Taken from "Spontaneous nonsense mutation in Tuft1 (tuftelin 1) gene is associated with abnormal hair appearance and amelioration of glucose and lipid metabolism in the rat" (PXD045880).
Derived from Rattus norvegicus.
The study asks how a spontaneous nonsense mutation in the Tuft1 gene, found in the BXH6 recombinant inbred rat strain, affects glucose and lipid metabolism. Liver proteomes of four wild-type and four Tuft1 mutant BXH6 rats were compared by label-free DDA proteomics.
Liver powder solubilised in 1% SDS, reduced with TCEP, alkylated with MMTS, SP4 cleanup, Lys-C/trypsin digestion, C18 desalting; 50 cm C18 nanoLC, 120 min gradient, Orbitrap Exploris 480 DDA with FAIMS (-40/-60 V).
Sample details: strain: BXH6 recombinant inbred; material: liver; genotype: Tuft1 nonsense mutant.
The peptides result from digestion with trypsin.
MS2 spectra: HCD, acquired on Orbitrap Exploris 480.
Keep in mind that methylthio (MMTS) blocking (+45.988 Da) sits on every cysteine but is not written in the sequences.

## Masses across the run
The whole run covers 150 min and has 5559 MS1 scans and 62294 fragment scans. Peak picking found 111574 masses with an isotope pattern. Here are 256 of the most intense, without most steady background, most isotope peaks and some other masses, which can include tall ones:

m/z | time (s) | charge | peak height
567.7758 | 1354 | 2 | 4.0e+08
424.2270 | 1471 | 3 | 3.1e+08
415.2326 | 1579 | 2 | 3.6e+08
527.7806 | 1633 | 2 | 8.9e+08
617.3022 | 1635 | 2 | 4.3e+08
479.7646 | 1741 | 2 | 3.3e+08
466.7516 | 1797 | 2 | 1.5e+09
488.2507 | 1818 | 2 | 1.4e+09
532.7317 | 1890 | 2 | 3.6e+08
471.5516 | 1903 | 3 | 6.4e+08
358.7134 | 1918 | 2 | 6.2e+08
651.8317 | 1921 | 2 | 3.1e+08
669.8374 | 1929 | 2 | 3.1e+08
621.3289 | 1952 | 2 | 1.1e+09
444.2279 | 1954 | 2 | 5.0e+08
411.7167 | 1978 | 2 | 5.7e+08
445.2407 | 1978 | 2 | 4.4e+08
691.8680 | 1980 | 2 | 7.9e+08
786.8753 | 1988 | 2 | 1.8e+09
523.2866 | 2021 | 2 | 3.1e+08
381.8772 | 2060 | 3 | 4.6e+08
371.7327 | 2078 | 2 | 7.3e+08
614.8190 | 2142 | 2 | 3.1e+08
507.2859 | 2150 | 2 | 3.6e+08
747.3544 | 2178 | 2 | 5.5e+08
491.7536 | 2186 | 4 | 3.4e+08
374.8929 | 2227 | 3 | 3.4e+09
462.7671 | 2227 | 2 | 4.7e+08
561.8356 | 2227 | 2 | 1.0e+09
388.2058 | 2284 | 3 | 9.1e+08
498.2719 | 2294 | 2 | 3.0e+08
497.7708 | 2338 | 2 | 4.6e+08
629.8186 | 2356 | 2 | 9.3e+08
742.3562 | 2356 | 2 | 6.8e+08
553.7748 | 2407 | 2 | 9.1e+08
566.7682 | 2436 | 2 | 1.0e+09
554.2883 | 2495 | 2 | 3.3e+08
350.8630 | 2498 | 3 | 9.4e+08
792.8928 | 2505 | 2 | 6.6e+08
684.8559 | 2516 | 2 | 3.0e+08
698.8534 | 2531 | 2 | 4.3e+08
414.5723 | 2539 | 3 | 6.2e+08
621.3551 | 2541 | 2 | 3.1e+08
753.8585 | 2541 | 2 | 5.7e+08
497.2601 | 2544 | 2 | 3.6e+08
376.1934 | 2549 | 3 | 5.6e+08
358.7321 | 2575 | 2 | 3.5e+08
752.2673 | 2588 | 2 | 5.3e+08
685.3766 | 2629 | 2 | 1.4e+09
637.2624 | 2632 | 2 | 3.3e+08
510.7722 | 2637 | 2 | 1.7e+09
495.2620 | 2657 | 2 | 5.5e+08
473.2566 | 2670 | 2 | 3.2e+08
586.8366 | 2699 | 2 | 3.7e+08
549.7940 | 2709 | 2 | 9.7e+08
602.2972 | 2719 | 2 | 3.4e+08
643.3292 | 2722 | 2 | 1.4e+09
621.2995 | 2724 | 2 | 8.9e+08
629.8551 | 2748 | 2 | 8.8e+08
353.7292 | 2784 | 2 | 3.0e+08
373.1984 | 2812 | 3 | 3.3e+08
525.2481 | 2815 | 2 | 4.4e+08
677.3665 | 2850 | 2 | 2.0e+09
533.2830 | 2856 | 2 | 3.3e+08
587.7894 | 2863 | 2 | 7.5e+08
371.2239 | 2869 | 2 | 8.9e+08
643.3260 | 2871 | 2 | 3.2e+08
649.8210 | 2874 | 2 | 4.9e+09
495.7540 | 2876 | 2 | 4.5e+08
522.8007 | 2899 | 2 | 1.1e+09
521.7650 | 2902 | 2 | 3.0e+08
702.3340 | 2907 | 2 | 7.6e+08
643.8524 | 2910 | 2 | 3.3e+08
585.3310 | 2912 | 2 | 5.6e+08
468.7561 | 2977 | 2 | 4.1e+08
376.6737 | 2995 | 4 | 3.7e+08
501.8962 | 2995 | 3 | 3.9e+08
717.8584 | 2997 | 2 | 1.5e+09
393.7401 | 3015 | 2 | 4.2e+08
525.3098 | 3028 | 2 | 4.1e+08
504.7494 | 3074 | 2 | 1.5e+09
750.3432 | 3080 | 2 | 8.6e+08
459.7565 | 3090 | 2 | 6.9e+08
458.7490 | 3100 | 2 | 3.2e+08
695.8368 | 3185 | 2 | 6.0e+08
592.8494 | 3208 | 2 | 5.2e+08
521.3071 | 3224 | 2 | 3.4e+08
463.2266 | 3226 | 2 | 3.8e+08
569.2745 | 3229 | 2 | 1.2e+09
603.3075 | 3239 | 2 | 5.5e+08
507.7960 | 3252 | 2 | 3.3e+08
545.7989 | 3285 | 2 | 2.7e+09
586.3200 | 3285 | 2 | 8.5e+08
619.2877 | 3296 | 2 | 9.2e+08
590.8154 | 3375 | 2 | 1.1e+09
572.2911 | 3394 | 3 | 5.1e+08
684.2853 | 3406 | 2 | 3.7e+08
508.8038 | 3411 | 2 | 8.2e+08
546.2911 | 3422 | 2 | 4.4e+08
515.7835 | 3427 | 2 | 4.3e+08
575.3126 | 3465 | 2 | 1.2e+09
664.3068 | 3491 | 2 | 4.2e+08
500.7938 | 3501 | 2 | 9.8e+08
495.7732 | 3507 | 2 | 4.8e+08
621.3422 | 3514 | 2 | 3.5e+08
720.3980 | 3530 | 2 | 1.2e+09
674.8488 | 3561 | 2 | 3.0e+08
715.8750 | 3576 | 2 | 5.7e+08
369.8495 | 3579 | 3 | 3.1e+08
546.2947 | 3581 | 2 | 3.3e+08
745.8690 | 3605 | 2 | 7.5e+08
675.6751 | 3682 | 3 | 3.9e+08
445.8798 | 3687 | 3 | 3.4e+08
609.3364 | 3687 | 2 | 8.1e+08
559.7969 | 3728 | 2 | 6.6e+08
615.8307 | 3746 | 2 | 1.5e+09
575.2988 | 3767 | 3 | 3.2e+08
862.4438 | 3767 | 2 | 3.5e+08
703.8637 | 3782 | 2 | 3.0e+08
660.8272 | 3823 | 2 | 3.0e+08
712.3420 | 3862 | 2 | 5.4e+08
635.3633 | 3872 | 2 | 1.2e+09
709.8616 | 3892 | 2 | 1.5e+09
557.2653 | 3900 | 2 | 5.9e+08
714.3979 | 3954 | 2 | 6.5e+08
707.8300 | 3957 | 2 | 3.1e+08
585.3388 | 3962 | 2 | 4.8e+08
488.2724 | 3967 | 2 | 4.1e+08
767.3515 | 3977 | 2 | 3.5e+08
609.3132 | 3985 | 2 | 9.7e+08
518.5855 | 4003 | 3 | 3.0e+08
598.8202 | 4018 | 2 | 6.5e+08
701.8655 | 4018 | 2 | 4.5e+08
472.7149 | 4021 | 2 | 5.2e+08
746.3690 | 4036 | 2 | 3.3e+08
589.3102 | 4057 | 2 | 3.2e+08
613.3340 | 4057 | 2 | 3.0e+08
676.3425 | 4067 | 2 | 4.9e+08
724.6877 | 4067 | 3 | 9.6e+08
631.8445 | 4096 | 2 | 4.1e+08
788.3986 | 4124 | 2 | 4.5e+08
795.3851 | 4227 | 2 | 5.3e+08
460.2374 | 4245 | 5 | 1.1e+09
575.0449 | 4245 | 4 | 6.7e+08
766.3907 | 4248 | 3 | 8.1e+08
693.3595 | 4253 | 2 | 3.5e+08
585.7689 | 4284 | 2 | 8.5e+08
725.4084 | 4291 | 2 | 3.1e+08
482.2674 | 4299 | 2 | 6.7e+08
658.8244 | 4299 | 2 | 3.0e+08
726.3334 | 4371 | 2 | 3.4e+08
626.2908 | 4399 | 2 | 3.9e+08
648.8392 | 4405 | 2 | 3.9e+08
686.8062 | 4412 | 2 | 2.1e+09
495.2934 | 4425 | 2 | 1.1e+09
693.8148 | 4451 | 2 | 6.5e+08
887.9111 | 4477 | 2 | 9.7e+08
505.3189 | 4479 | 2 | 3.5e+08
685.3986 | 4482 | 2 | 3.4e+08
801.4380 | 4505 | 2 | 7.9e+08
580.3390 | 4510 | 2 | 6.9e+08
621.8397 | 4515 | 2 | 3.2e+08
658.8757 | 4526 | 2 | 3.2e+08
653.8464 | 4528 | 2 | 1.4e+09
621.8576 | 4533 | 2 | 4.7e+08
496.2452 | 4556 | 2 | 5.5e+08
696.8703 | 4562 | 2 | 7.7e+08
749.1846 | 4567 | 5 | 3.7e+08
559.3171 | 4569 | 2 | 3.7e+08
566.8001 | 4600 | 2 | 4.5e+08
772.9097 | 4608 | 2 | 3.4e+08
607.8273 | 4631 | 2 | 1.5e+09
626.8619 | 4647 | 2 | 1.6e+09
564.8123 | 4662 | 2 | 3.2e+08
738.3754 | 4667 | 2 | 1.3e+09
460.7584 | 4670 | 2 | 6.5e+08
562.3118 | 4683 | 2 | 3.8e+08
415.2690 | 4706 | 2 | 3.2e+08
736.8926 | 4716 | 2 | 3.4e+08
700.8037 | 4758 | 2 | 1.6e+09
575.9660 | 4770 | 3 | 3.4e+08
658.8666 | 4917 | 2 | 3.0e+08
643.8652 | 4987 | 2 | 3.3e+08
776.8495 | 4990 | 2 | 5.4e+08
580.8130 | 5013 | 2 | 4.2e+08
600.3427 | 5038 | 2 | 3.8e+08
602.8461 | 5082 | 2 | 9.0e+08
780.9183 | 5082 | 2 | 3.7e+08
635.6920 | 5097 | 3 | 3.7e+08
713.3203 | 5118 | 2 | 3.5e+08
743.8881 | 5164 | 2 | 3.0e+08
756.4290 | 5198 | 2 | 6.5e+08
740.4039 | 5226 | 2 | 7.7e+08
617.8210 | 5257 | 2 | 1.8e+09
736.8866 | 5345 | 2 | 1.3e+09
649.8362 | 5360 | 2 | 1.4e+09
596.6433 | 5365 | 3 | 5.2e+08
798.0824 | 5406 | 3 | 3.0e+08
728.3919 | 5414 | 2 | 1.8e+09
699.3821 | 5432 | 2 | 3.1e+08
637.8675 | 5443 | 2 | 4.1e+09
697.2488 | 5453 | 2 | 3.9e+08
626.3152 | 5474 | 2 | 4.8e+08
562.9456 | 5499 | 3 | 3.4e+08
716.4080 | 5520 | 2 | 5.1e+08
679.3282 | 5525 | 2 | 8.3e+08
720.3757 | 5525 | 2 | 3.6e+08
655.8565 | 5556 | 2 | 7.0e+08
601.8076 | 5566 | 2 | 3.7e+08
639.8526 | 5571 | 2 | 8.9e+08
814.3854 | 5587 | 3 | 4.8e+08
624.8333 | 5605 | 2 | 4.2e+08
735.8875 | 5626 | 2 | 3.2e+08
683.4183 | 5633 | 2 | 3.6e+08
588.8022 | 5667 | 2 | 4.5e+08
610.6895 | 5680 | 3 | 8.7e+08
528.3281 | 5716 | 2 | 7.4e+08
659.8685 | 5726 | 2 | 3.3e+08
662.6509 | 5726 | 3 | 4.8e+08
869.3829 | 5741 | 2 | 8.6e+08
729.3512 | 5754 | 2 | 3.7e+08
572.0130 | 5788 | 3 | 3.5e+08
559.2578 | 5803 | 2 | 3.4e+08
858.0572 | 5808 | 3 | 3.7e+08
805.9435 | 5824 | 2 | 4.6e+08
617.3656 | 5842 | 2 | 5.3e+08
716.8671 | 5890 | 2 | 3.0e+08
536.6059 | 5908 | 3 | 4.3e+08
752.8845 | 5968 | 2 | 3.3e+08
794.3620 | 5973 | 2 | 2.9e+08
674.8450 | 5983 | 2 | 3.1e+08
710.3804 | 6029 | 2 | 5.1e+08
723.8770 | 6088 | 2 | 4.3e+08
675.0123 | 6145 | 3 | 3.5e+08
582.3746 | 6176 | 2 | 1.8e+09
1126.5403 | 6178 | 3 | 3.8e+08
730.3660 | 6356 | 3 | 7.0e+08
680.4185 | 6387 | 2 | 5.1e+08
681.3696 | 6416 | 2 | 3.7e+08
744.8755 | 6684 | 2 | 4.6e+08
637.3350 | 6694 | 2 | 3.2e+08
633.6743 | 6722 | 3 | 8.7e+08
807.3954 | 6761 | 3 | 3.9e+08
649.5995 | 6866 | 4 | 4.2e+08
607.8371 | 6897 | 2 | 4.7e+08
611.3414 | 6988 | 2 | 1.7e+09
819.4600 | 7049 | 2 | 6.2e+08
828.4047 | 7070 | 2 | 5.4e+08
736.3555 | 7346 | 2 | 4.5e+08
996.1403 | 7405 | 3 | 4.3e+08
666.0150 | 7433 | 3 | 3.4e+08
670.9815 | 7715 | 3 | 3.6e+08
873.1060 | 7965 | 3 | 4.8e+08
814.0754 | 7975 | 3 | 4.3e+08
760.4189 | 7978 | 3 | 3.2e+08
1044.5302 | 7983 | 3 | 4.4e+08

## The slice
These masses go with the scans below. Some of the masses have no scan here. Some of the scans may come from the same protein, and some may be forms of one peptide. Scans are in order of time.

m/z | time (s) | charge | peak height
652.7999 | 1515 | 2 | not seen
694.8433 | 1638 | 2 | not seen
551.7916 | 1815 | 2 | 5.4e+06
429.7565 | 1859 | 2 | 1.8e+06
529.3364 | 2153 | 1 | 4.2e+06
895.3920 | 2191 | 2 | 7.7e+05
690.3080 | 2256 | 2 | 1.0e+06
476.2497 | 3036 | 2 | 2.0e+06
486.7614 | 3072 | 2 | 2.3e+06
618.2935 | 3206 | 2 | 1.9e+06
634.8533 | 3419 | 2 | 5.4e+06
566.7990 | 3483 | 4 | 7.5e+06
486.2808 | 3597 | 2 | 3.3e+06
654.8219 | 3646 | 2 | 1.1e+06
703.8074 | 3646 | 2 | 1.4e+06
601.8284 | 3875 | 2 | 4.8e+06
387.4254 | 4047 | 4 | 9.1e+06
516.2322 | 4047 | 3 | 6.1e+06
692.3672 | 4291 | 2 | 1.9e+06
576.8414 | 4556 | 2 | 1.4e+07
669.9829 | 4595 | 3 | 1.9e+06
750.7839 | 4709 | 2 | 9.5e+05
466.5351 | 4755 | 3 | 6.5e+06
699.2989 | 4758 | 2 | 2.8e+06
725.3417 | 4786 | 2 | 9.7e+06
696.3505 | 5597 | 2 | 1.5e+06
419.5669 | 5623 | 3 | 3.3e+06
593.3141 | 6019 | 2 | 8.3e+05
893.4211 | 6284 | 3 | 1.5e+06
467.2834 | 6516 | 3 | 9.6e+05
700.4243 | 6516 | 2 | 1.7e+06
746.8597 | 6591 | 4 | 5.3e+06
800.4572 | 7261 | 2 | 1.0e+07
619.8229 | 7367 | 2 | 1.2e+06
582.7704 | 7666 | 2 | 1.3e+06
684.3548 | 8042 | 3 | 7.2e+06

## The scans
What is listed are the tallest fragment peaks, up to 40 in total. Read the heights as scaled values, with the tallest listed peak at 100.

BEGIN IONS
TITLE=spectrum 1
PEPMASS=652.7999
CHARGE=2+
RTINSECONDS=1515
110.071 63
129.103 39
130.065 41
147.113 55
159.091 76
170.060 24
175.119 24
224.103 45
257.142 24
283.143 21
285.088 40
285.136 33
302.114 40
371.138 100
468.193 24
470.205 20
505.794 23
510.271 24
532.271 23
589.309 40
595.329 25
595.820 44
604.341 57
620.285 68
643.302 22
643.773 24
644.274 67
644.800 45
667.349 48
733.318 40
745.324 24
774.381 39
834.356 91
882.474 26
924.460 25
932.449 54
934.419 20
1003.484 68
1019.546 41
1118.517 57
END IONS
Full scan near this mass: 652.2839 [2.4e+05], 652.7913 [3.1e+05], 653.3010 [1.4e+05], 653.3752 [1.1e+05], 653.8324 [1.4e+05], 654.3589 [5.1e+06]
Candidates, best first: {"WDAGTNQGQEAK": 0.99}
Source protein: WASH complex subunit 2 (Washc2, Q80X08)
Fragment assignments: 129.103 = y1-H2O, 147.113 = y1, 159.091 = imm. W, 302.114 = b2, 532.271 = y5, 643.302 = y6-NH3, 774.381 = y7, 932.449 = y9, 1003.484 = y10, 1118.517 = y11

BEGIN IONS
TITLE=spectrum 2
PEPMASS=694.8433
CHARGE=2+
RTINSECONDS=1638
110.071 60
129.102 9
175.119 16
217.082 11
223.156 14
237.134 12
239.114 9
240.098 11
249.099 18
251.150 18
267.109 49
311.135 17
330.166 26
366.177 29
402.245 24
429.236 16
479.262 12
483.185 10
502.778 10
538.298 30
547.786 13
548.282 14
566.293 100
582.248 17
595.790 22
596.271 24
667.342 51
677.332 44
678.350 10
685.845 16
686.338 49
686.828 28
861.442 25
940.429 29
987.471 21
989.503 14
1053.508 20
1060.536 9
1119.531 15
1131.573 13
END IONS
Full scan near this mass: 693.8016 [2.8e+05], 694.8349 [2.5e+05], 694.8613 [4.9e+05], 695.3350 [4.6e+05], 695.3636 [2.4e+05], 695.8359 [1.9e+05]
Candidates, best first: {"EQAAQGDTTALQR": 0.90}
Source protein: Utrophin (Utrn, G3V7L1)
Fragment assignments: 175.119 = y1, 240.098 = b2-H2O, 311.135 = b3-H2O, 566.293 = y11^2+, 685.845 = precursor-H2O^2+, 686.338 = precursor-NH3^2+, 861.442 = y8, 989.503 = y9, 1060.536 = y10, 1131.573 = y11

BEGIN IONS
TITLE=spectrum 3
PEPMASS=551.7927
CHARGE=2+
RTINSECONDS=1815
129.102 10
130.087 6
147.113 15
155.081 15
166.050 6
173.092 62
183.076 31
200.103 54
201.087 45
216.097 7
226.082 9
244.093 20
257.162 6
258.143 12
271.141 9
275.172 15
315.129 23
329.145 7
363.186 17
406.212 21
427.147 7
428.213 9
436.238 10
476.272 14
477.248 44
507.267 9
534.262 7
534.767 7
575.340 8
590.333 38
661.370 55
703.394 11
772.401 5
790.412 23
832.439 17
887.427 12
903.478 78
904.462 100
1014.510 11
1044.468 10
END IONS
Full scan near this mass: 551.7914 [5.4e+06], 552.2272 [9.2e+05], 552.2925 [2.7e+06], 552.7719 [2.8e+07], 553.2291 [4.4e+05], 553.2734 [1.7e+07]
Candidates, best first: {"AQAEQVLSEK": 0.99}
Source protein: Melanoma inhibitory activity protein 2 (Mia2, A0A8I5ZSK4)
Fragment assignments: 129.102 = y1-H2O, 130.087 = y1-NH3, 147.113 = y1, 183.076 = b2-NH3, 200.103 = b2, 258.143 = y2-H2O, 271.141 = b3, 329.145 = int. QAE, 363.186 = y3, 428.213 = int. AEQV, 476.272 = y4, 507.267 = y9-H2O^2+, 575.340 = y5, 703.394 = y6, 832.439 = y7, 903.478 = y8, 1014.510 = y9-NH3
Probable second peptide in the scan: AENEALAMQK [z=2] - 201.087 = b2, 275.172 = y2, 315.129 = b3, 406.212 = y3, 477.248 = y4, 590.333 = y5, 661.370 = y6, 790.412 = y7

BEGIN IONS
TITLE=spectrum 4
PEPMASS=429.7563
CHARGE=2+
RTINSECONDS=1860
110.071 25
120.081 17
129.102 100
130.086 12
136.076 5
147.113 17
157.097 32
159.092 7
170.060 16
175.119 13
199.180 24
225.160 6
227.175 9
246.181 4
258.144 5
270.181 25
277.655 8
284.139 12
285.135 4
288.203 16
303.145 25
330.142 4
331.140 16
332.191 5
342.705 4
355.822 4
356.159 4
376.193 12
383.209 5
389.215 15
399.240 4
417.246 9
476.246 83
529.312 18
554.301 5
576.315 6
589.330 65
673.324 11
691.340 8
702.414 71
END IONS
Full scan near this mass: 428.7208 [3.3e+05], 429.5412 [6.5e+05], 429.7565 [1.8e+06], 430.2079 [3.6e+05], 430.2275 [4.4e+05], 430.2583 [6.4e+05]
Candidates, best first: {"GVLLSGGQK": 0.99}
Source protein: ATP-binding cassette sub-family B member 10, mitochondrial (Abcb10, Q5FVL8)
Fragment assignments: 129.102 = a2, 130.086 = y1-NH3, 147.113 = y1, 157.097 = b2, 199.180 = int. LL-CO, 227.175 = int. LL, 258.144 = y2-NH3, 270.181 = b3, 330.142 = int. SGGQ, 332.191 = y3, 342.705 = y7-H2O^2+, 389.215 = y4, 476.246 = y5, 589.330 = y6, 702.414 = y7

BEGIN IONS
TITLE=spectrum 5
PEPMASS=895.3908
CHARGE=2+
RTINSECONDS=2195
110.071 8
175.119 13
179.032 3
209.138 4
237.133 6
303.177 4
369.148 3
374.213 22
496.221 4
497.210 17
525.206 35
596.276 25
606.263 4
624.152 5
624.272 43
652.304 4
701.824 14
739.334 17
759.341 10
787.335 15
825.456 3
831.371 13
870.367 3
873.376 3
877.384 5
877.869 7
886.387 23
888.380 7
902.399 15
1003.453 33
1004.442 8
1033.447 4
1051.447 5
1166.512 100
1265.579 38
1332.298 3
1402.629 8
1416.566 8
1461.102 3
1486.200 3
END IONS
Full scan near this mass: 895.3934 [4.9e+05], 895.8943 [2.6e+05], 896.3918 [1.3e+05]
Candidates, best first: {"GASGDHVYTYSYDAQR": 0.99}
Source protein: GPI ethanolamine phosphate transferase 1 (Pign, A6JST6)
Fragment assignments: 110.071 = imm. H, 175.119 = y1, 209.138 = int. HV-CO, 237.133 = int. HV, 303.177 = y2, 374.213 = y3, 497.210 = a6, 525.206 = b6, 596.276 = a7, 606.263 = b7-H2O, 624.272 = b7, 652.304 = y5, 701.824 = y11^2+, 739.334 = y6, 759.341 = y12^2+, 787.335 = b8, 831.371 = y14^2+, 870.367 = b9-H2O, 886.387 = precursor-H2O^2+, 888.380 = b9, 902.399 = y7, 1003.453 = y8, 1033.447 = b10-H2O, 1051.447 = b10, 1166.512 = y9, 1265.579 = y10, 1402.629 = y11, 1416.566 = b13

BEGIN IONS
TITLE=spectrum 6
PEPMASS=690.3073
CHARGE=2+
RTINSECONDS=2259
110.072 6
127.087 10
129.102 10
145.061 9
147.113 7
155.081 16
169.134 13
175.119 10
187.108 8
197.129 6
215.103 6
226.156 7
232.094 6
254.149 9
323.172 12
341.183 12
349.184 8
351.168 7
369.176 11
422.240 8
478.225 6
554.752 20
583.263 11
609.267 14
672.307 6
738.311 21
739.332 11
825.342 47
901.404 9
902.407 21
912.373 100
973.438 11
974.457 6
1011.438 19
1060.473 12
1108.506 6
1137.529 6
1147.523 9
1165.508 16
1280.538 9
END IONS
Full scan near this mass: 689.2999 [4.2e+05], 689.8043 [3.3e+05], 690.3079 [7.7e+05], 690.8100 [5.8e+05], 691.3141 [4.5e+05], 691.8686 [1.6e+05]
Candidates, best first: {"VDGPVSSEMESSR": 0.99}
Source protein: Melanoma inhibitory activity protein 2 (Mia2, A0A8I5ZSK4)
Fragment assignments: 127.087 = int. GP-CO, 155.081 = int. GP, 169.134 = int. PV-CO, 175.119 = y1, 187.108 = a2, 197.129 = int. PV, 215.103 = b2, 254.149 = int. GPV, 341.183 = a4, 349.184 = y3, 351.168 = b4-H2O, 369.176 = b4, 478.225 = y4, 554.752 = y10^2+, 583.263 = y11^2+, 609.267 = y5, 738.311 = y6, 825.342 = y7, 912.373 = y8, 1011.438 = y9, 1108.506 = y10, 1165.508 = y11, 1280.538 = y12

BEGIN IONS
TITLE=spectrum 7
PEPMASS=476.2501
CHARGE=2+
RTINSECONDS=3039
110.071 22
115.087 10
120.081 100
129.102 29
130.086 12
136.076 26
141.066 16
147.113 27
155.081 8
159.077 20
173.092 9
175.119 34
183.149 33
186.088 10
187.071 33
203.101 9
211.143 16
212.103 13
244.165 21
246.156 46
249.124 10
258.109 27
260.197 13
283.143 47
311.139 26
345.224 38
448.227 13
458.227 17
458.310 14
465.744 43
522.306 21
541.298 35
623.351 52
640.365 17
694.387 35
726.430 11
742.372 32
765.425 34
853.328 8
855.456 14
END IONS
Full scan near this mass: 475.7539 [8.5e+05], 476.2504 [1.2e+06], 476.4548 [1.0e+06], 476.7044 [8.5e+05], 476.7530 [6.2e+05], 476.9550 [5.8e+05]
Candidates, best first: {"ADAATSFLR": 0.99}
Source protein: Ankyrin 1 (Ank1, A0ABK0LZJ1)
Fragment assignments: 120.081 = imm. F, 159.077 = a2, 175.119 = y1, 187.071 = b2, 258.109 = b3, 311.139 = b4-H2O, 522.306 = y4, 623.351 = y5, 694.387 = y6, 765.425 = y7

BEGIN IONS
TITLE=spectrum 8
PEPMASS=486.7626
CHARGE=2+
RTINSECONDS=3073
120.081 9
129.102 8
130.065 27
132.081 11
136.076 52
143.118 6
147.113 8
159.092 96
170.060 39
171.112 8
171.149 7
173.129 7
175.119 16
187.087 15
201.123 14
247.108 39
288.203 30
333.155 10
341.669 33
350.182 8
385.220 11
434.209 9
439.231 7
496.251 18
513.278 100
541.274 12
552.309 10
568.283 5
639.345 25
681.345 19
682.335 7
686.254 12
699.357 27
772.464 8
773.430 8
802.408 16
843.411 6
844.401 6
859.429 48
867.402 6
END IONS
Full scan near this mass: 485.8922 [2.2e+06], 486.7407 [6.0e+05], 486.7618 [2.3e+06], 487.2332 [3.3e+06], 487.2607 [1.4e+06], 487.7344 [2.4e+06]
Candidates, best first: {"IGYSLYTR": 0.99}
Source protein: a variant or close relative of PNKD metallo-beta-lactamase domain containing (Pnkd, D3ZXB0)
Fragment assignments: 136.076 = imm. Y, 143.118 = a2, 171.112 = b2, 175.119 = y1, 439.231 = y3, 552.309 = y4, 639.345 = y5, 802.408 = y6, 859.429 = y7

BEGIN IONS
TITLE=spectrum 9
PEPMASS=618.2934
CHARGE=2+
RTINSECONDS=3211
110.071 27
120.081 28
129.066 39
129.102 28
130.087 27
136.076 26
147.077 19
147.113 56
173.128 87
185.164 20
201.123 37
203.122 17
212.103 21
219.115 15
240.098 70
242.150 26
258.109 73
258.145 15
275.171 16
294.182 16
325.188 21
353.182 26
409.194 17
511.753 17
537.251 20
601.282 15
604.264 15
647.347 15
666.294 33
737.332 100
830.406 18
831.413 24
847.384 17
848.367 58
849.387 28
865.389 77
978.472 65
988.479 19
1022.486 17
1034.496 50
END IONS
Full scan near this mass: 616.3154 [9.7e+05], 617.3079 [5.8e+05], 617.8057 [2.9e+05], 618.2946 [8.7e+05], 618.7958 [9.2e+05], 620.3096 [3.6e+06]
Candidates, best first: {"EQIQAEQCLK": 0.99}
Source protein: Rab GTPase-binding effector protein 1 (Rabep1, O35550)
Fragment assignments: 129.102 = y1-H2O, 130.087 = y1-NH3, 147.113 = y1, 240.098 = b2-H2O, 242.150 = int. QI, 258.109 = b2, 353.182 = b3-H2O, 409.194 = y3, 537.251 = y4, 666.294 = y5, 737.332 = y6, 847.384 = y7-H2O, 848.367 = y7-NH3, 865.389 = y7, 978.472 = y8

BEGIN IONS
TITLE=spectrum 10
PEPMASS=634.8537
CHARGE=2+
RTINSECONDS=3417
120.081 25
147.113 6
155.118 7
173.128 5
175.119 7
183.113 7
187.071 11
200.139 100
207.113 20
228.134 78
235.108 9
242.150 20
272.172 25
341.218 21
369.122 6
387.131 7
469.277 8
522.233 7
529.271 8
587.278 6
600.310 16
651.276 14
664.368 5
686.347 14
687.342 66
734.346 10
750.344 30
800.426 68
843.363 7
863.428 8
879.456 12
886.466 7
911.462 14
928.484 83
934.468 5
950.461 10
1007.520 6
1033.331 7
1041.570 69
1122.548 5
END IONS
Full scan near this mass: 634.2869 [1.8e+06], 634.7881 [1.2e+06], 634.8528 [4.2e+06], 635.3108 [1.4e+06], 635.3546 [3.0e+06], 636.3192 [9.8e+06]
Candidates, best first: {"NIIQLSAQEPR": 0.99}
Source protein: Alpha-mannosidase 2 (Man2a1, P28494)
Fragment assignments: 175.119 = y1, 200.139 = a2, 228.134 = b2, 242.150 = int. IQ, 272.172 = y2, 341.218 = b3, 469.277 = b4, 529.271 = y4, 600.310 = y5, 687.342 = y6, 800.426 = y7, 911.462 = y8-NH3, 928.484 = y8, 1041.570 = y9
Probable second peptide in the scan: EGMSIVEAM(ox)ER [z=2] - 187.071 = b2, 522.233 = y4, 651.276 = y5, 750.344 = y6, 863.428 = y7, 950.461 = y8

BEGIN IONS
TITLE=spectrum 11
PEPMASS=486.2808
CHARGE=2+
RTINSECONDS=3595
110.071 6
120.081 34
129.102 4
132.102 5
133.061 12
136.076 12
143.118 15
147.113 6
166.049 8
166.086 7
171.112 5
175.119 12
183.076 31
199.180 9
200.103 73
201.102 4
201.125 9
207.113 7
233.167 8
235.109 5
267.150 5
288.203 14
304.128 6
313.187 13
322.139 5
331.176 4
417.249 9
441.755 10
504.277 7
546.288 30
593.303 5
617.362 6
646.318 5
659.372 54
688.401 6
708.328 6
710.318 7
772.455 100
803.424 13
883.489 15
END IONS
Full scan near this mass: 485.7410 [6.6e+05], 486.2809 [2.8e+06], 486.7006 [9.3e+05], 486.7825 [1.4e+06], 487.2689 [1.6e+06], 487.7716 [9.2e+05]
Candidates, best first: {"AQLLEELR": 0.99}
Source protein: PNKD metallo-beta-lactamase domain containing (Pnkd, D3ZXB0)
Fragment assignments: 175.119 = y1, 183.076 = b2-NH3, 200.103 = b2, 288.203 = y2, 313.187 = b3, 417.249 = y3, 441.755 = y7-H2O^2+, 546.288 = y4, 659.372 = y5, 772.455 = y6, 883.489 = y7-NH3

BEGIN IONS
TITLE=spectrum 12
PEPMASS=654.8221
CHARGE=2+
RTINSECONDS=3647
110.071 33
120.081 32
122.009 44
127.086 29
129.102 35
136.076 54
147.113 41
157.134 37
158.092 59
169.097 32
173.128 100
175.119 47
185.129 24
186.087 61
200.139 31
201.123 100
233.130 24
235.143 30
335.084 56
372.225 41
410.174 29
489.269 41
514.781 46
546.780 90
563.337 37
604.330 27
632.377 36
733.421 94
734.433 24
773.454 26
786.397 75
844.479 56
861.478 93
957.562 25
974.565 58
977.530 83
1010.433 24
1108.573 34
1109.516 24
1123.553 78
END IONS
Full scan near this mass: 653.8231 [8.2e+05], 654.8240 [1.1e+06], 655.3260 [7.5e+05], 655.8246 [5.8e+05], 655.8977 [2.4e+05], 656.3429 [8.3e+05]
Candidates, best first: {"NACLQTSSLAVR": 0.99}
Source protein: SCY1-like protein 2 (Scyl2, A0A0G2JVC2)
Fragment assignments: 158.092 = a2, 175.119 = y1, 186.087 = b2, 335.084 = b3, 632.377 = y6, 733.421 = y7, 861.478 = y8, 974.565 = y9, 1123.553 = y10

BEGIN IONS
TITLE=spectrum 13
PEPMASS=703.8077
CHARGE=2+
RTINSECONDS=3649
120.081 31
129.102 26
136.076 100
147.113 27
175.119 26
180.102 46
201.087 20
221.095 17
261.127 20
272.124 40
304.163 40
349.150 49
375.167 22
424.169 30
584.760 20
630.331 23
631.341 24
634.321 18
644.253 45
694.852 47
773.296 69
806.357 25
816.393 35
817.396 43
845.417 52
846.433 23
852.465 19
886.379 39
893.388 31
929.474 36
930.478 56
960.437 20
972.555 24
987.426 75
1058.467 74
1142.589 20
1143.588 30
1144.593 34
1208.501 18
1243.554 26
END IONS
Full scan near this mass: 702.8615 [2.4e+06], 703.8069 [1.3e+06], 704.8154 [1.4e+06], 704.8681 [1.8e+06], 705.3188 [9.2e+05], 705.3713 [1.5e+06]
Candidates, best first: {"YGQATIEGYCQK": 0.99}
Source protein: Phosphoacetylglucosamine mutase (Pgm3, A6I1U8)
Fragment assignments: 129.102 = y1-H2O, 136.076 = imm. Y, 147.113 = y1, 221.095 = b2, 349.150 = b3, 424.169 = y3, 584.760 = y10-H2O^2+, 634.321 = b6, 644.253 = y5, 773.296 = y6, 886.379 = y7, 987.426 = y8, 1058.467 = y9, 1243.554 = y11

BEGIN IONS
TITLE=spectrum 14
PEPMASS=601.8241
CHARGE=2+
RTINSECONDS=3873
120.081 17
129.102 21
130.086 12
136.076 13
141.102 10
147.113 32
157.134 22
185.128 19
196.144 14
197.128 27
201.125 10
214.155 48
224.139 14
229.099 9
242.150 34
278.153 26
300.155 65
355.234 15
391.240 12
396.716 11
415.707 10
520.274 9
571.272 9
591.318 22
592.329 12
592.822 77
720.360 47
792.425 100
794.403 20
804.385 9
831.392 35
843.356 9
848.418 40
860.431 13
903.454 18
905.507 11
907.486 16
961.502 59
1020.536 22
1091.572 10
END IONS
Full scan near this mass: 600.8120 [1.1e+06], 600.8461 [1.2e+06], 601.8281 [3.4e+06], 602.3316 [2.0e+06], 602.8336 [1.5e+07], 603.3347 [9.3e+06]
Candidates, best first: {"QLLQEAEIMK": 0.99}
Source protein: Melanoma inhibitory activity protein 2 (Mia2, A0A8I5ZSK4)
Fragment assignments: 129.102 = y1-H2O, 130.086 = y1-NH3, 147.113 = y1, 214.155 = a2, 224.139 = b2-H2O, 242.150 = b2, 278.153 = y2, 355.234 = b3, 391.240 = y3, 415.707 = y7-H2O^2+, 520.274 = y4, 591.318 = y5, 592.822 = precursor-H2O^2+, 720.360 = y6, 794.403 = b7-H2O, 831.392 = y7-NH3, 848.418 = y7, 907.486 = b8-H2O, 961.502 = y8

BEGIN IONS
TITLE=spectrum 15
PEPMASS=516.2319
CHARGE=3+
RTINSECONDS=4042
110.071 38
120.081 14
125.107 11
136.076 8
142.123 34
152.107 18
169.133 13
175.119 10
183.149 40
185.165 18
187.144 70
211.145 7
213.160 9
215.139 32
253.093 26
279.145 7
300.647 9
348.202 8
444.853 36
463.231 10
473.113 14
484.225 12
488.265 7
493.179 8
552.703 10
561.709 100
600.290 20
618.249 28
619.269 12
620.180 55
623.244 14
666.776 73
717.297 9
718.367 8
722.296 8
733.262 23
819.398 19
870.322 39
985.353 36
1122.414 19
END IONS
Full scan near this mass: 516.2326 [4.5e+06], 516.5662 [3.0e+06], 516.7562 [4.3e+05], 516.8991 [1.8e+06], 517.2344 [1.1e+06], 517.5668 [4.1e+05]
Candidates, best first: {"LTPIHDHIFCCR": 0.99}
Source protein: Proteasome subunit beta type-6 (Psmb6, P28073)
Fragment assignments: 110.071 = imm. H, 120.081 = imm. F, 175.119 = y1, 183.149 = int. PI-CO, 187.144 = a2, 211.145 = int. PI, 215.139 = b2, 253.093 = int. HD, 348.202 = int. PIH, 444.853 = y10^3+, 463.231 = int. PIHD, 473.113 = y3, 493.179 = y7^2+, 552.703 = y8-H2O^2+, 561.709 = y8^2+, 600.290 = int. PIHDH, 618.249 = y9^2+, 620.180 = y4, 666.776 = y10^2+, 717.297 = y11^2+, 733.262 = y5, 870.322 = y6, 985.353 = y7, 1122.414 = y8

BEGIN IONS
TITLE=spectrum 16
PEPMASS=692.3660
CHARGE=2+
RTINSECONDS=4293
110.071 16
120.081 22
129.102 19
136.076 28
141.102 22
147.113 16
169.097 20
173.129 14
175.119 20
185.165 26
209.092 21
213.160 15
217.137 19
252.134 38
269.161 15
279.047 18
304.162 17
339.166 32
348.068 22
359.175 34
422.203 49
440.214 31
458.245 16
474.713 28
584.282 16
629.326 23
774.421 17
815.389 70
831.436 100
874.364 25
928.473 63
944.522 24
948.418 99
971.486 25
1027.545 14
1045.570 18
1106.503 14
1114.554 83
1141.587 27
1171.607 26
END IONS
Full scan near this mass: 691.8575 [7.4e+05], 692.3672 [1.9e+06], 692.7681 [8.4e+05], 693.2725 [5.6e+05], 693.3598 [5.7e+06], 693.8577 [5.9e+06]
Candidates, best first: {"(pyro)-QVQTIGFEHITK": 0.90}
Source protein: Tubulin-specific chaperone E (Tbce, Q5FVQ9)
Fragment assignments: 110.071 = imm. H, 120.081 = imm. F, 129.102 = y1-H2O, 147.113 = y1, 339.166 = b3, 422.203 = b4-H2O, 440.214 = b4, 774.421 = y6, 831.436 = y7, 944.522 = y8, 1045.570 = y9
Probable second peptide in the scan: IMNVIGEPIDER [z=2] - 175.119 = y1, 304.162 = y2, 359.175 = b3, 458.245 = b4, 629.326 = y5, 815.389 = y7, 928.473 = y8, 1027.545 = y9, 1141.587 = y10

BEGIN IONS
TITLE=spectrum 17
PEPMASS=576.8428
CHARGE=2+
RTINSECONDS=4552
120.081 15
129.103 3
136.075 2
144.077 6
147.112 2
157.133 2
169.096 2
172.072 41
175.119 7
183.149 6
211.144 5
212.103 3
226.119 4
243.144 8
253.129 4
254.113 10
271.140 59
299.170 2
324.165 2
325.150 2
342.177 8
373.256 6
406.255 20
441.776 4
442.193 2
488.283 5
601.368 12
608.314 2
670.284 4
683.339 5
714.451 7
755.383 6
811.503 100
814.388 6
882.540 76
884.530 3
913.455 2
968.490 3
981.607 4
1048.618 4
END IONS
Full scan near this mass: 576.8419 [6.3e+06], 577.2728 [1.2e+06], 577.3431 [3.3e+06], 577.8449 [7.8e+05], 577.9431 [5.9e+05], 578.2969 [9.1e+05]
Candidates, best first: {"NGVAPIIDVVR": 0.99}
Source protein: Large ribosomal subunit protein uL15 (Rpl27a, P18445)
Fragment assignments: 144.077 = a2, 169.096 = int. AP, 172.072 = b2, 175.119 = y1, 183.149 = int. PI-CO, 211.144 = int. PI, 243.144 = a3, 253.129 = b3-H2O, 254.113 = b3-NH3, 271.140 = b3, 324.165 = b4-H2O, 325.150 = b4-NH3, 342.177 = b4, 373.256 = y3, 406.255 = y7^2+, 441.776 = y8^2+, 488.283 = y4, 601.368 = y5, 714.451 = y6, 811.503 = y7, 882.540 = y8, 981.607 = y9

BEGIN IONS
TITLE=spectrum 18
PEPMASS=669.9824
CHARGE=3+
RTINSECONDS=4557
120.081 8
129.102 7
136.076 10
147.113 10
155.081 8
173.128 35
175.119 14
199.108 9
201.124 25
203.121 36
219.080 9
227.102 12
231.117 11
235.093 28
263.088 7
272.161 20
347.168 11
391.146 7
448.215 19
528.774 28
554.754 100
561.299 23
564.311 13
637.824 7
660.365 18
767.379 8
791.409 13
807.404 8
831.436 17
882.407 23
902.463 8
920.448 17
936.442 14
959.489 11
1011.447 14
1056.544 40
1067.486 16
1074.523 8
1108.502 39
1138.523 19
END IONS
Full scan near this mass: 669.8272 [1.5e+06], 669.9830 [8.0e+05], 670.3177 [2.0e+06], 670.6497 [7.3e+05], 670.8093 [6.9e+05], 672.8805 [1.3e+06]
Candidates, best first: {"CIGAIAM(ox)TEPGAGSDLQGVR": 0.90}
Source protein: Long-chain specific acyl-CoA dehydrogenase, mitochondrial (Acadl, P15650)
Fragment assignments: 175.119 = y1, 235.093 = a2, 263.088 = b2, 391.146 = b4, 528.774 = y11^2+, 831.436 = y8, 902.463 = y9, 959.489 = y10, 1056.544 = y11

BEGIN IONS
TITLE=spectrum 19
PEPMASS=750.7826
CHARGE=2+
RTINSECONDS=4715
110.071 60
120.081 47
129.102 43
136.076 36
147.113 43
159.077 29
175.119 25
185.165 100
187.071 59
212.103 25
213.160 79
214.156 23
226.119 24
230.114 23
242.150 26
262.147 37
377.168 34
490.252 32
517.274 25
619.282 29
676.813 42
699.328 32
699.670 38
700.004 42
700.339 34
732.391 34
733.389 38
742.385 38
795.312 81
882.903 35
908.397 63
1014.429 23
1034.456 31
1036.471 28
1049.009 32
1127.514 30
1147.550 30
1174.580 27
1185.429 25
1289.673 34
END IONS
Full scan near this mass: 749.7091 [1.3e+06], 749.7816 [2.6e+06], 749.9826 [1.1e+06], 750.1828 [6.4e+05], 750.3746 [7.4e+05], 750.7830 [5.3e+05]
Candidates, best first: {"GEECQLCEVENR": 0.99}
Source protein: Attractin (Atrn, Q99J86)
Fragment assignments: 159.077 = a2, 175.119 = y1, 187.071 = b2, 517.274 = y4, 795.312 = y6, 908.397 = y7

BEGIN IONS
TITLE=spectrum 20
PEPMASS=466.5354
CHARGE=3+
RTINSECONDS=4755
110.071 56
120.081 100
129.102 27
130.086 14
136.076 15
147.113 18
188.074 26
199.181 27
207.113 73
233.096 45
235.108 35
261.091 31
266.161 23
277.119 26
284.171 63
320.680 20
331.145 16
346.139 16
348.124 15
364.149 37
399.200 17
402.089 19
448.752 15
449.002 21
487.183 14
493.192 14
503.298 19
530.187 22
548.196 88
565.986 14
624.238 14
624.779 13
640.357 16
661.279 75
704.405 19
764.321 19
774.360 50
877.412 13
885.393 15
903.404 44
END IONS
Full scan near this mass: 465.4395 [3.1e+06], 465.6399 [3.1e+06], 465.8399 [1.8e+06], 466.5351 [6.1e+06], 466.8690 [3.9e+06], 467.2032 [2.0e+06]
Candidates, best first: {"MESFELLCDHK": 0.99}
Source protein: Regulator of microtubule dynamics protein 2 (Rmdn2, Q498D5)
Fragment assignments: 110.071 = imm. H, 120.081 = imm. F, 129.102 = y1-H2O, 130.086 = y1-NH3, 147.113 = y1, 207.113 = int. SF-CO, 233.096 = a2, 235.108 = int. SF, 261.091 = b2, 266.161 = y2-H2O, 277.119 = int. FE, 284.171 = y2, 331.145 = y5^2+, 346.139 = int. ESF-H2O, 348.124 = b3, 364.149 = int. ESF, 399.200 = y3, 402.089 = int. CDH, 493.192 = int. ESFE, 530.187 = y4-H2O, 548.196 = y4, 624.238 = b5, 624.779 = y10-H2O^2+, 661.279 = y5, 774.360 = y6, 885.393 = y7-H2O, 903.404 = y7

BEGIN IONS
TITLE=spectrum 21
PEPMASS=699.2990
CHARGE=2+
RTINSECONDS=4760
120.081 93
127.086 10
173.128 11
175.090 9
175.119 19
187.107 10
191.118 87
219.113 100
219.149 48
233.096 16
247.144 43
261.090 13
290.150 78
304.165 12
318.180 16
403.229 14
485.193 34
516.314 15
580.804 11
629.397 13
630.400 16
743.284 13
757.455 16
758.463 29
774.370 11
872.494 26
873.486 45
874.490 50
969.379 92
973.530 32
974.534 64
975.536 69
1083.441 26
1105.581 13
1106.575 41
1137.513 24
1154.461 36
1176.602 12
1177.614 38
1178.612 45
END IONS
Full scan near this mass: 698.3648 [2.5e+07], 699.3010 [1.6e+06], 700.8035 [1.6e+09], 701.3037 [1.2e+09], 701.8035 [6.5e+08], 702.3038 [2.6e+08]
Candidates, best first: {"MESFELLCDHK": 0.60}
Source protein: Regulator of microtubule dynamics protein 2 (Rmdn2, Q498D5), if the peptide is right
Fragment assignments: 120.081 = imm. F, 233.096 = a2, 261.090 = b2, 774.370 = y6, 1137.513 = y9

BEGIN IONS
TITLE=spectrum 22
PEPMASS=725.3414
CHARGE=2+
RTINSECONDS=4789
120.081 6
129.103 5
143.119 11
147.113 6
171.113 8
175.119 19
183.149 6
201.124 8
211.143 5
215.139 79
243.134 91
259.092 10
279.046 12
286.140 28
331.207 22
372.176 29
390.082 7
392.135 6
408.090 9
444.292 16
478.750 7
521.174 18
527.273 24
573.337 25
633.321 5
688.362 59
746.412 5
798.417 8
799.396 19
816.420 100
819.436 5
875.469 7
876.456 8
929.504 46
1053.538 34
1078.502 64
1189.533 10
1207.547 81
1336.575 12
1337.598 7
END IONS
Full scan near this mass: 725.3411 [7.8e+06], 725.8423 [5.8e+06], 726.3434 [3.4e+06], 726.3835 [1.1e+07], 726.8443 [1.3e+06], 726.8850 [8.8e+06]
Candidates, best first: {"LEECIQDELGVR": 0.99}
Source protein: Regulator of microtubule dynamics protein 2 (Rmdn2, Q498D5)
Fragment assignments: 143.119 = int. LG-CO, 171.113 = int. LG, 175.119 = y1, 215.139 = a2, 243.134 = b2, 259.092 = int. EE, 279.046 = int. EC, 331.207 = y3, 372.176 = b3, 390.082 = int. EEC-H2O, 408.090 = int. EEC, 444.292 = y4, 521.174 = b4, 573.337 = y5, 688.362 = y6, 798.417 = y7-H2O, 799.396 = y7-NH3, 816.420 = y7, 929.504 = y8, 1078.502 = y9, 1189.533 = y10-H2O, 1207.547 = y10, 1336.575 = y11

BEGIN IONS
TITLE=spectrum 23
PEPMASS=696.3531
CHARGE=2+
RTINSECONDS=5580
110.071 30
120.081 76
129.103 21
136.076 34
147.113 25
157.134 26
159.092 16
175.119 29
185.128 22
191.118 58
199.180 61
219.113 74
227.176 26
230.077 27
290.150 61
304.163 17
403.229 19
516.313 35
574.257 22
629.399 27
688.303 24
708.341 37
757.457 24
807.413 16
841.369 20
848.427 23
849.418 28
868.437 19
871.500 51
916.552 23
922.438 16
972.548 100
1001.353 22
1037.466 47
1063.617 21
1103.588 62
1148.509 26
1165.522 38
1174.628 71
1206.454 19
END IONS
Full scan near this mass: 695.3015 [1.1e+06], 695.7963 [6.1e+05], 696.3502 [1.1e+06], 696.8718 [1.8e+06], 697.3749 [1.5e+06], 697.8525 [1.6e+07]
Candidates, best first: {"ILQDDVACDIIK": 0.99}
Source protein: KRR1 small subunit processome component (Krr1, A6IGI0)
Fragment assignments: 129.103 = y1-H2O, 147.113 = y1, 199.180 = a2, 227.176 = b2, 574.257 = y10-H2O^2+, 708.341 = y6, 807.413 = y7, 922.438 = y8, 1037.466 = y9, 1165.522 = y10
Probable second peptide in the scan: AFAMTNQILVER [z=2] - 175.119 = y1, 219.113 = b2, 290.150 = b3, 304.163 = y2, 403.229 = y3, 516.313 = y4, 629.399 = y5, 757.457 = y6, 871.500 = y7, 972.548 = y8, 1103.588 = y9, 1174.628 = y10

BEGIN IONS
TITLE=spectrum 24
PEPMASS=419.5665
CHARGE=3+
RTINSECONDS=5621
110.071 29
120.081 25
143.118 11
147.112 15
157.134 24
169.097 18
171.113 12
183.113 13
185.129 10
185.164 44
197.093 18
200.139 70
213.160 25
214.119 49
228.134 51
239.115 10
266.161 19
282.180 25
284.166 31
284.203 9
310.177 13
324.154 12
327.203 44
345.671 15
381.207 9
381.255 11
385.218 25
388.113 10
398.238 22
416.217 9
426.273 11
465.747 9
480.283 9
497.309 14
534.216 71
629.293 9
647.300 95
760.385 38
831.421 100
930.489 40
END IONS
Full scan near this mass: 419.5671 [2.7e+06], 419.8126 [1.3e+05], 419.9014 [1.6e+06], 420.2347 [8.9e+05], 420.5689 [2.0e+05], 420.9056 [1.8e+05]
Candidates, best first: {"VNLVAILCTHK": 0.99}
Source protein: PNKD metallo-beta-lactamase domain containing (Pnkd, D3ZXB0)
Fragment assignments: 110.071 = imm. H, 143.118 = int. VA-CO, 147.112 = y1, 157.134 = int. AI-CO, 171.113 = int. VA, 185.129 = int. AI, 185.164 = int. LV-CO, 197.093 = b2-NH3, 200.139 = int. NL-CO, 213.160 = int. LV, 214.119 = b2, 228.134 = int. NL, 239.115 = int. TH, 266.161 = y2-H2O, 310.177 = b3-NH3, 324.154 = y5^2+, 327.203 = b3, 385.218 = y3, 388.113 = int. CTH, 398.238 = int. NLVA, 416.217 = y7^2+, 426.273 = b4, 465.747 = y8^2+, 480.283 = b5-NH3, 497.309 = b5, 534.216 = y4, 629.293 = y5-H2O, 647.300 = y5, 760.385 = y6, 831.421 = y7, 930.489 = y8

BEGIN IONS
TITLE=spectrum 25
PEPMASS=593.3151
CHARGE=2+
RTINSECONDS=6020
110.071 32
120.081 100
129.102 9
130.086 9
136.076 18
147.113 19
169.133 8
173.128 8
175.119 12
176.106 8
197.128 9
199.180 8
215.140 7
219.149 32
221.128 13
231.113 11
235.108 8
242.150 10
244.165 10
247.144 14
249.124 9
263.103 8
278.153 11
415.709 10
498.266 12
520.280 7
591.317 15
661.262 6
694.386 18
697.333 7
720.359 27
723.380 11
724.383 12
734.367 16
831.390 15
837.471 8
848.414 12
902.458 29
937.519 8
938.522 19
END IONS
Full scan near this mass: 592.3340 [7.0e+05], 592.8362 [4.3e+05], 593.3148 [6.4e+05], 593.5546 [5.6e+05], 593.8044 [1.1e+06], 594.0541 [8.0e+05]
Relative to scan 14, the neutral mass is about 17.02 Da lighter. Recurring here: scan 14's y1, y2, y4, y5, y6 and y7.
Candidates, best first: {"(pyro)-QLLQEAEIMK": 0.99}
Source protein: Melanoma inhibitory activity protein 2 (Mia2, A0A8I5ZSK4)
Fragment assignments: 129.102 = y1-H2O, 130.086 = y1-NH3, 147.113 = y1, 197.128 = a2, 278.153 = y2, 415.709 = y7-H2O^2+, 520.280 = y4, 591.317 = y5, 720.359 = y6, 831.390 = y7-NH3, 848.414 = y7

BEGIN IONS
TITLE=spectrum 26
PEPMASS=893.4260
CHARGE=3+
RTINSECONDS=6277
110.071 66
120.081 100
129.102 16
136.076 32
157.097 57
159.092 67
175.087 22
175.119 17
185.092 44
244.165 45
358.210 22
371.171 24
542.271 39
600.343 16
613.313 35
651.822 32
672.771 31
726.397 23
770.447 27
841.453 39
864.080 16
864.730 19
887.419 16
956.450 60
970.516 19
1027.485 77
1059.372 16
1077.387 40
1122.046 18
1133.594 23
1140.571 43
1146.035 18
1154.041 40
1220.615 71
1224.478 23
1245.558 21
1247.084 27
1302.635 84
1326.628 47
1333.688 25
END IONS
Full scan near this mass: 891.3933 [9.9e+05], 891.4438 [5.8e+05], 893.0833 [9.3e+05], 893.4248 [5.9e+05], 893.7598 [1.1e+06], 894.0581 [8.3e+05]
Candidates, best first: {"SPWSM(ox)DENLMHISYEAGILENPK picked at isotope +1": 0.90}
Source protein: Argininosuccinate synthase (Ass1, P09034)
Fragment assignments: 110.071 = imm. H, 129.102 = y1-H2O, 136.076 = imm. Y, 157.097 = a2, 159.092 = imm. W, 185.092 = b2, 244.165 = y2, 358.210 = y3, 371.171 = b3, 600.343 = y5, 672.771 = b11^2+, 770.447 = y7, 887.419 = precursor-NH3^3+, 970.516 = y9, 1133.594 = y10, 1154.041 = y20^2+, 1220.615 = y11, 1247.084 = y21^2+, 1333.688 = y12

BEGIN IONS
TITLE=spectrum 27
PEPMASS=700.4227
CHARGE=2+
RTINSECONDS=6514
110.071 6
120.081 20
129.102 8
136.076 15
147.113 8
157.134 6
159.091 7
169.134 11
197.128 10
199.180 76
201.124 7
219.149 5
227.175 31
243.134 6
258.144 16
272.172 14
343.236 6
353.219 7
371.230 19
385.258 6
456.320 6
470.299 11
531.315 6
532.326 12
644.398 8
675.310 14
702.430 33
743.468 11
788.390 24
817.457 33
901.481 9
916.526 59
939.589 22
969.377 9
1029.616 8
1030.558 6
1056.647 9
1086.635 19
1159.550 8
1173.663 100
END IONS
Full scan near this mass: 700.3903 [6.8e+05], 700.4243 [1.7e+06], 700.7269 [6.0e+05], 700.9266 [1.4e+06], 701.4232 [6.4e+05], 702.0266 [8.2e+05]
Candidates, best first: {"IISGIVDGIFLPR": 0.99}
Source protein: Carboxylic ester hydrolase (rCG_51587, A6IYL6)
Fragment assignments: 120.081 = imm. F, 199.180 = a2, 201.124 = int. IS, 227.175 = b2, 258.144 = int. ISG, 272.172 = y2, 343.236 = a4, 353.219 = b4-H2O, 371.230 = b4, 385.258 = y3, 532.326 = y4, 702.430 = y6, 817.457 = y7, 916.526 = y8, 1029.616 = y9, 1086.635 = y10, 1173.663 = y11

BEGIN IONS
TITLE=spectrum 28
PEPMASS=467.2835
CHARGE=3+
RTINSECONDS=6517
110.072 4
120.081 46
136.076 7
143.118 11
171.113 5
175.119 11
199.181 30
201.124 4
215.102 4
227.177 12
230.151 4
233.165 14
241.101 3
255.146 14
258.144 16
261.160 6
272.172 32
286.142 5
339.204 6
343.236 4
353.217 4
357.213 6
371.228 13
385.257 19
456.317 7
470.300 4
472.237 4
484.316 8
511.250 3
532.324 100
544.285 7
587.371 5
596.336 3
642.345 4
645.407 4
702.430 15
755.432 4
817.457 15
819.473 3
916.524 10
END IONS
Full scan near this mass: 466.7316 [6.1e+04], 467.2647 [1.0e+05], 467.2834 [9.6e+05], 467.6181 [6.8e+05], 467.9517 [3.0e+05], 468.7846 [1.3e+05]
Same neutral mass as scan 27, in a different charge state and at about the same time. Recurring here: scan 27's b2, b4, y2, y3, y4, y6, y7 and y8.
Candidates, best first: {"IISGIVDGIFLPR": 0.99}
Source protein: Carboxylic ester hydrolase (rCG_51587, A6IYL6)
Fragment assignments: 120.081 = imm. F, 143.118 = int. GI-CO, 171.113 = int. GI, 175.119 = y1, 199.181 = a2, 201.124 = int. IS, 215.102 = int. VD, 227.177 = b2, 233.165 = int. IF-CO, 255.146 = y2-NH3, 258.144 = int. ISG, 261.160 = int. IF, 272.172 = y2, 286.142 = int. DGI, 343.236 = a4, 353.217 = b4-H2O, 357.213 = int. SGIV, 371.228 = b4, 385.257 = y3, 456.317 = a5, 484.316 = b5, 532.324 = y4, 645.407 = y5, 702.430 = y6, 755.432 = b8, 817.457 = y7, 916.524 = y8

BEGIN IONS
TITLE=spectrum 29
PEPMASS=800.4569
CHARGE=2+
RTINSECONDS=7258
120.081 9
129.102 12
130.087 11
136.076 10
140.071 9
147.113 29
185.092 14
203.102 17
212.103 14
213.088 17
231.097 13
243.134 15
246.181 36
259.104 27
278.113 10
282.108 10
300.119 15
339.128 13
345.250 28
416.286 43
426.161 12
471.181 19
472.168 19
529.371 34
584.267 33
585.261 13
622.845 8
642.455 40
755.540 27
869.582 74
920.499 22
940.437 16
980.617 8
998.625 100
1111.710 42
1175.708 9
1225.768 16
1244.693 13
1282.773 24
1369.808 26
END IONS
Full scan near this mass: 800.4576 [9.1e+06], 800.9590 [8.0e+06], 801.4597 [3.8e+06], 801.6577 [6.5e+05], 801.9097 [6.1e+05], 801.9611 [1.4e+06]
Candidates, best first: {"ETSGNLENLLLAVVK": 0.99}
Source protein: Annexin A5 (Anxa5, P14668)
Fragment assignments: 129.102 = y1-H2O, 130.087 = y1-NH3, 147.113 = y1, 203.102 = a2, 213.088 = b2-H2O, 231.097 = b2, 243.134 = int. LE, 246.181 = y2, 259.104 = int. SGN, 300.119 = b3-H2O, 345.250 = y3, 416.286 = y4, 471.181 = b5-H2O, 472.168 = b5-NH3, 529.371 = y5, 584.267 = b6-H2O, 642.455 = y6, 755.540 = y7, 869.582 = y8, 940.437 = b9-H2O, 980.617 = y9-H2O, 998.625 = y9, 1111.710 = y10, 1282.773 = y12, 1369.808 = y13

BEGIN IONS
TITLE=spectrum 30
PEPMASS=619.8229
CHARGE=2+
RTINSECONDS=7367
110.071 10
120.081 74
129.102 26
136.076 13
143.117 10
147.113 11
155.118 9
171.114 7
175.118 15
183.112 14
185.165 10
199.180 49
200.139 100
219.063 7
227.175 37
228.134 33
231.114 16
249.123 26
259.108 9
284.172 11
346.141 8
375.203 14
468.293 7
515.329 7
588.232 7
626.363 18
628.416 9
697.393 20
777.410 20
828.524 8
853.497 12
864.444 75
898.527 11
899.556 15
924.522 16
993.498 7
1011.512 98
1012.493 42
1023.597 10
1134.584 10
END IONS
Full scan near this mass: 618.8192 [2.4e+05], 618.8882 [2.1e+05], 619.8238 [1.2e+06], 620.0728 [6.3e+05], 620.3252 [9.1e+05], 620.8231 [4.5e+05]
Candidates, best first: {"NLFSCINLLR": 0.99}
Source protein: Striatin-interacting protein 1 (Strip1, G3V8E2)
Fragment assignments: 120.081 = imm. F, 175.118 = y1, 199.180 = int. LL-CO, 200.139 = a2, 227.175 = int. LL, 228.134 = b2, 375.203 = b3, 515.329 = y4, 628.416 = y5, 777.410 = y6, 864.444 = y7, 993.498 = y8-H2O, 1011.512 = y8

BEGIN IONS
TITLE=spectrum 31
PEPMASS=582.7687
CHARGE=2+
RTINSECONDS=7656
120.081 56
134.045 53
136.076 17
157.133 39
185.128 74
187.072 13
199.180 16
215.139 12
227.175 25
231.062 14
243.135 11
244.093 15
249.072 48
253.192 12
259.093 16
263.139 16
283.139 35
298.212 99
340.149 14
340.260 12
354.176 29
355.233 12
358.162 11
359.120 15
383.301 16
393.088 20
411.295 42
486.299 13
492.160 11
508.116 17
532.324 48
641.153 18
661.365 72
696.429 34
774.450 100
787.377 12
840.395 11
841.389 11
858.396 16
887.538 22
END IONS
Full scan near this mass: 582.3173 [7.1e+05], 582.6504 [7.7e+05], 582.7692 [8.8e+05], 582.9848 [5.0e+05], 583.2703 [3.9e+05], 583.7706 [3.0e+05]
Candidates, best first: {"ALLLLCGGEDD": 0.99}
Source protein: Annexin A5 (Anxa5, P14668)
Fragment assignments: 134.045 = y1, 157.133 = a2, 185.128 = b2, 231.062 = y2-H2O, 244.093 = int. GGE, 249.072 = y2, 298.212 = b3, 340.260 = int. LLL, 359.120 = int. GGED, 383.301 = a4, 393.088 = int. CGGE, 411.295 = b4, 492.160 = y5, 641.153 = y6

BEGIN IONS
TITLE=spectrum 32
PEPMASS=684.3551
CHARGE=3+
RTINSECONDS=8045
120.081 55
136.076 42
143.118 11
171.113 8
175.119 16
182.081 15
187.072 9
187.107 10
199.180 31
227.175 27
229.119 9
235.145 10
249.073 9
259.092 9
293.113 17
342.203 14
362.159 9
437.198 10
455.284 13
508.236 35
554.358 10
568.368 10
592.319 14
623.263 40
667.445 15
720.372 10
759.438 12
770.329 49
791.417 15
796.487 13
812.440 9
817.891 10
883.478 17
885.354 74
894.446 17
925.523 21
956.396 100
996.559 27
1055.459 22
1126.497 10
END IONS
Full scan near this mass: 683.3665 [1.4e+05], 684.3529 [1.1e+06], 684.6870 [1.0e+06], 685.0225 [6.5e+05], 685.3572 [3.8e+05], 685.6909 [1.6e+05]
Candidates, best first: {"ILLDLVEEAVADFDACIR": 0.90}
Source protein: Mitochondrial import receptor subunit TOM70 (Tomm70, Q75Q39)
Fragment assignments: 120.081 = imm. F, 143.118 = int. AV-CO, 171.113 = int. AV, 175.119 = y1, 187.072 = int. AD, 199.180 = a2, 227.175 = b2, 229.119 = int. LD, 259.092 = int. EE, 342.203 = int. LLD, 437.198 = y3, 455.284 = b4, 508.236 = y4, 568.368 = b5, 623.263 = y5, 667.445 = b6, 770.329 = y6, 796.487 = b7, 885.354 = y7, 925.523 = b8, 956.396 = y8, 996.559 = b9, 1055.459 = y9, 1126.497 = y10

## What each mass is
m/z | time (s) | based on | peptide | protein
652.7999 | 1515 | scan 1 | WDAGTNQGQEAK | Washc2
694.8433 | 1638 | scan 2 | EQAAQGDTTALQR | Utrn
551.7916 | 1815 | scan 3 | AQAEQVLSEK | Mia2
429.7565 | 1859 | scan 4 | GVLLSGGQK | Abcb10
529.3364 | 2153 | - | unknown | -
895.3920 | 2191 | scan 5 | GASGDHVYTYSYDAQR | Pign
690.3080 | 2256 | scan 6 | VDGPVSSEMESSR | Mia2
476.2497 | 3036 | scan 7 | ADAATSFLR | Ank1
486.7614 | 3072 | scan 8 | IGYSLYTR | a variant or close relative of Pnkd
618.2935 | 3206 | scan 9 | EQIQAEQCLK | Rabep1
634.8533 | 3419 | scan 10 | NIIQLSAQEPR | Man2a1
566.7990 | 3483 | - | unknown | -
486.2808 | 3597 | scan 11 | AQLLEELR | Pnkd
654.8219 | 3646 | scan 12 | NACLQTSSLAVR | Scyl2
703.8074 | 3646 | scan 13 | YGQATIEGYCQK | Pgm3
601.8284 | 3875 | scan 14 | QLLQEAEIMK | Mia2
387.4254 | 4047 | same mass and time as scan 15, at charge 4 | LTPIHDHIFCCR | Psmb6
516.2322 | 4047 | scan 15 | LTPIHDHIFCCR | Psmb6
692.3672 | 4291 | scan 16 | (pyro)-QVQTIGFEHITK | Tbce
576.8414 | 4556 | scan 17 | NGVAPIIDVVR | Rpl27a
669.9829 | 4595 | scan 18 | CIGAIAM(ox)TEPGAGSDLQGVR | Acadl
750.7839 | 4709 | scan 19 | GEECQLCEVENR | Atrn
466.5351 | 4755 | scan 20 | MESFELLCDHK | Rmdn2
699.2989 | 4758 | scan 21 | MESFELLCDHK (uncertain) | Rmdn2, if the peptide is right
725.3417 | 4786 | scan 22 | LEECIQDELGVR | Rmdn2
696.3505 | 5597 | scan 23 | ILQDDVACDIIK | Krr1
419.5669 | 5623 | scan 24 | VNLVAILCTHK | Pnkd
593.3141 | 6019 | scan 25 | (pyro)-QLLQEAEIMK | Mia2
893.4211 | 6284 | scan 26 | SPWSM(ox)DENLMHISYEAGILENPK picked at isotope +1 | Ass1
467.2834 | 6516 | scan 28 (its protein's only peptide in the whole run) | IISGIVDGIFLPR | Carboxylic ester hydrolase (A6IYL6) (rests on one peptide)
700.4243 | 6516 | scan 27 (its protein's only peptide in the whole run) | IISGIVDGIFLPR | Carboxylic ester hydrolase (A6IYL6) (rests on one peptide)
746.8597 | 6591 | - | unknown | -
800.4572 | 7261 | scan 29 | ETSGNLENLLLAVVK | Anxa5
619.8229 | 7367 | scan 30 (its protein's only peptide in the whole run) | NLFSCINLLR | Strip1 (rests on one peptide)
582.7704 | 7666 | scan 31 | ALLLLCGGEDD | Anxa5
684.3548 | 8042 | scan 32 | ILLDLVEEAVADFDACIR | Tomm70

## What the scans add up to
- Scans 3, 6, 14 and 25: 3 peptides of Melanoma inhibitory activity protein 2 (Mia2, A0A8I5ZSK4). These scans cover residues 828-837, 855-864 and 1253-1265 of its 1405 residues.
- Scans 8, 11 and 24: 3 peptides of PNKD metallo-beta-lactamase domain containing (Pnkd, D3ZXB0) or of its close relatives.
- Scans 20 and 22: 2 peptides of Regulator of microtubule dynamics protein 2 (Rmdn2, Q498D5). These scans cover residues 103-114 and 199-209 of its 412 residues. Scan 21 may belong here too.
- Scans 29 and 31: 2 peptides of Annexin A5 (Anxa5, P14668). These scans cover residues 226-240 and 309-319 of its 319 residues.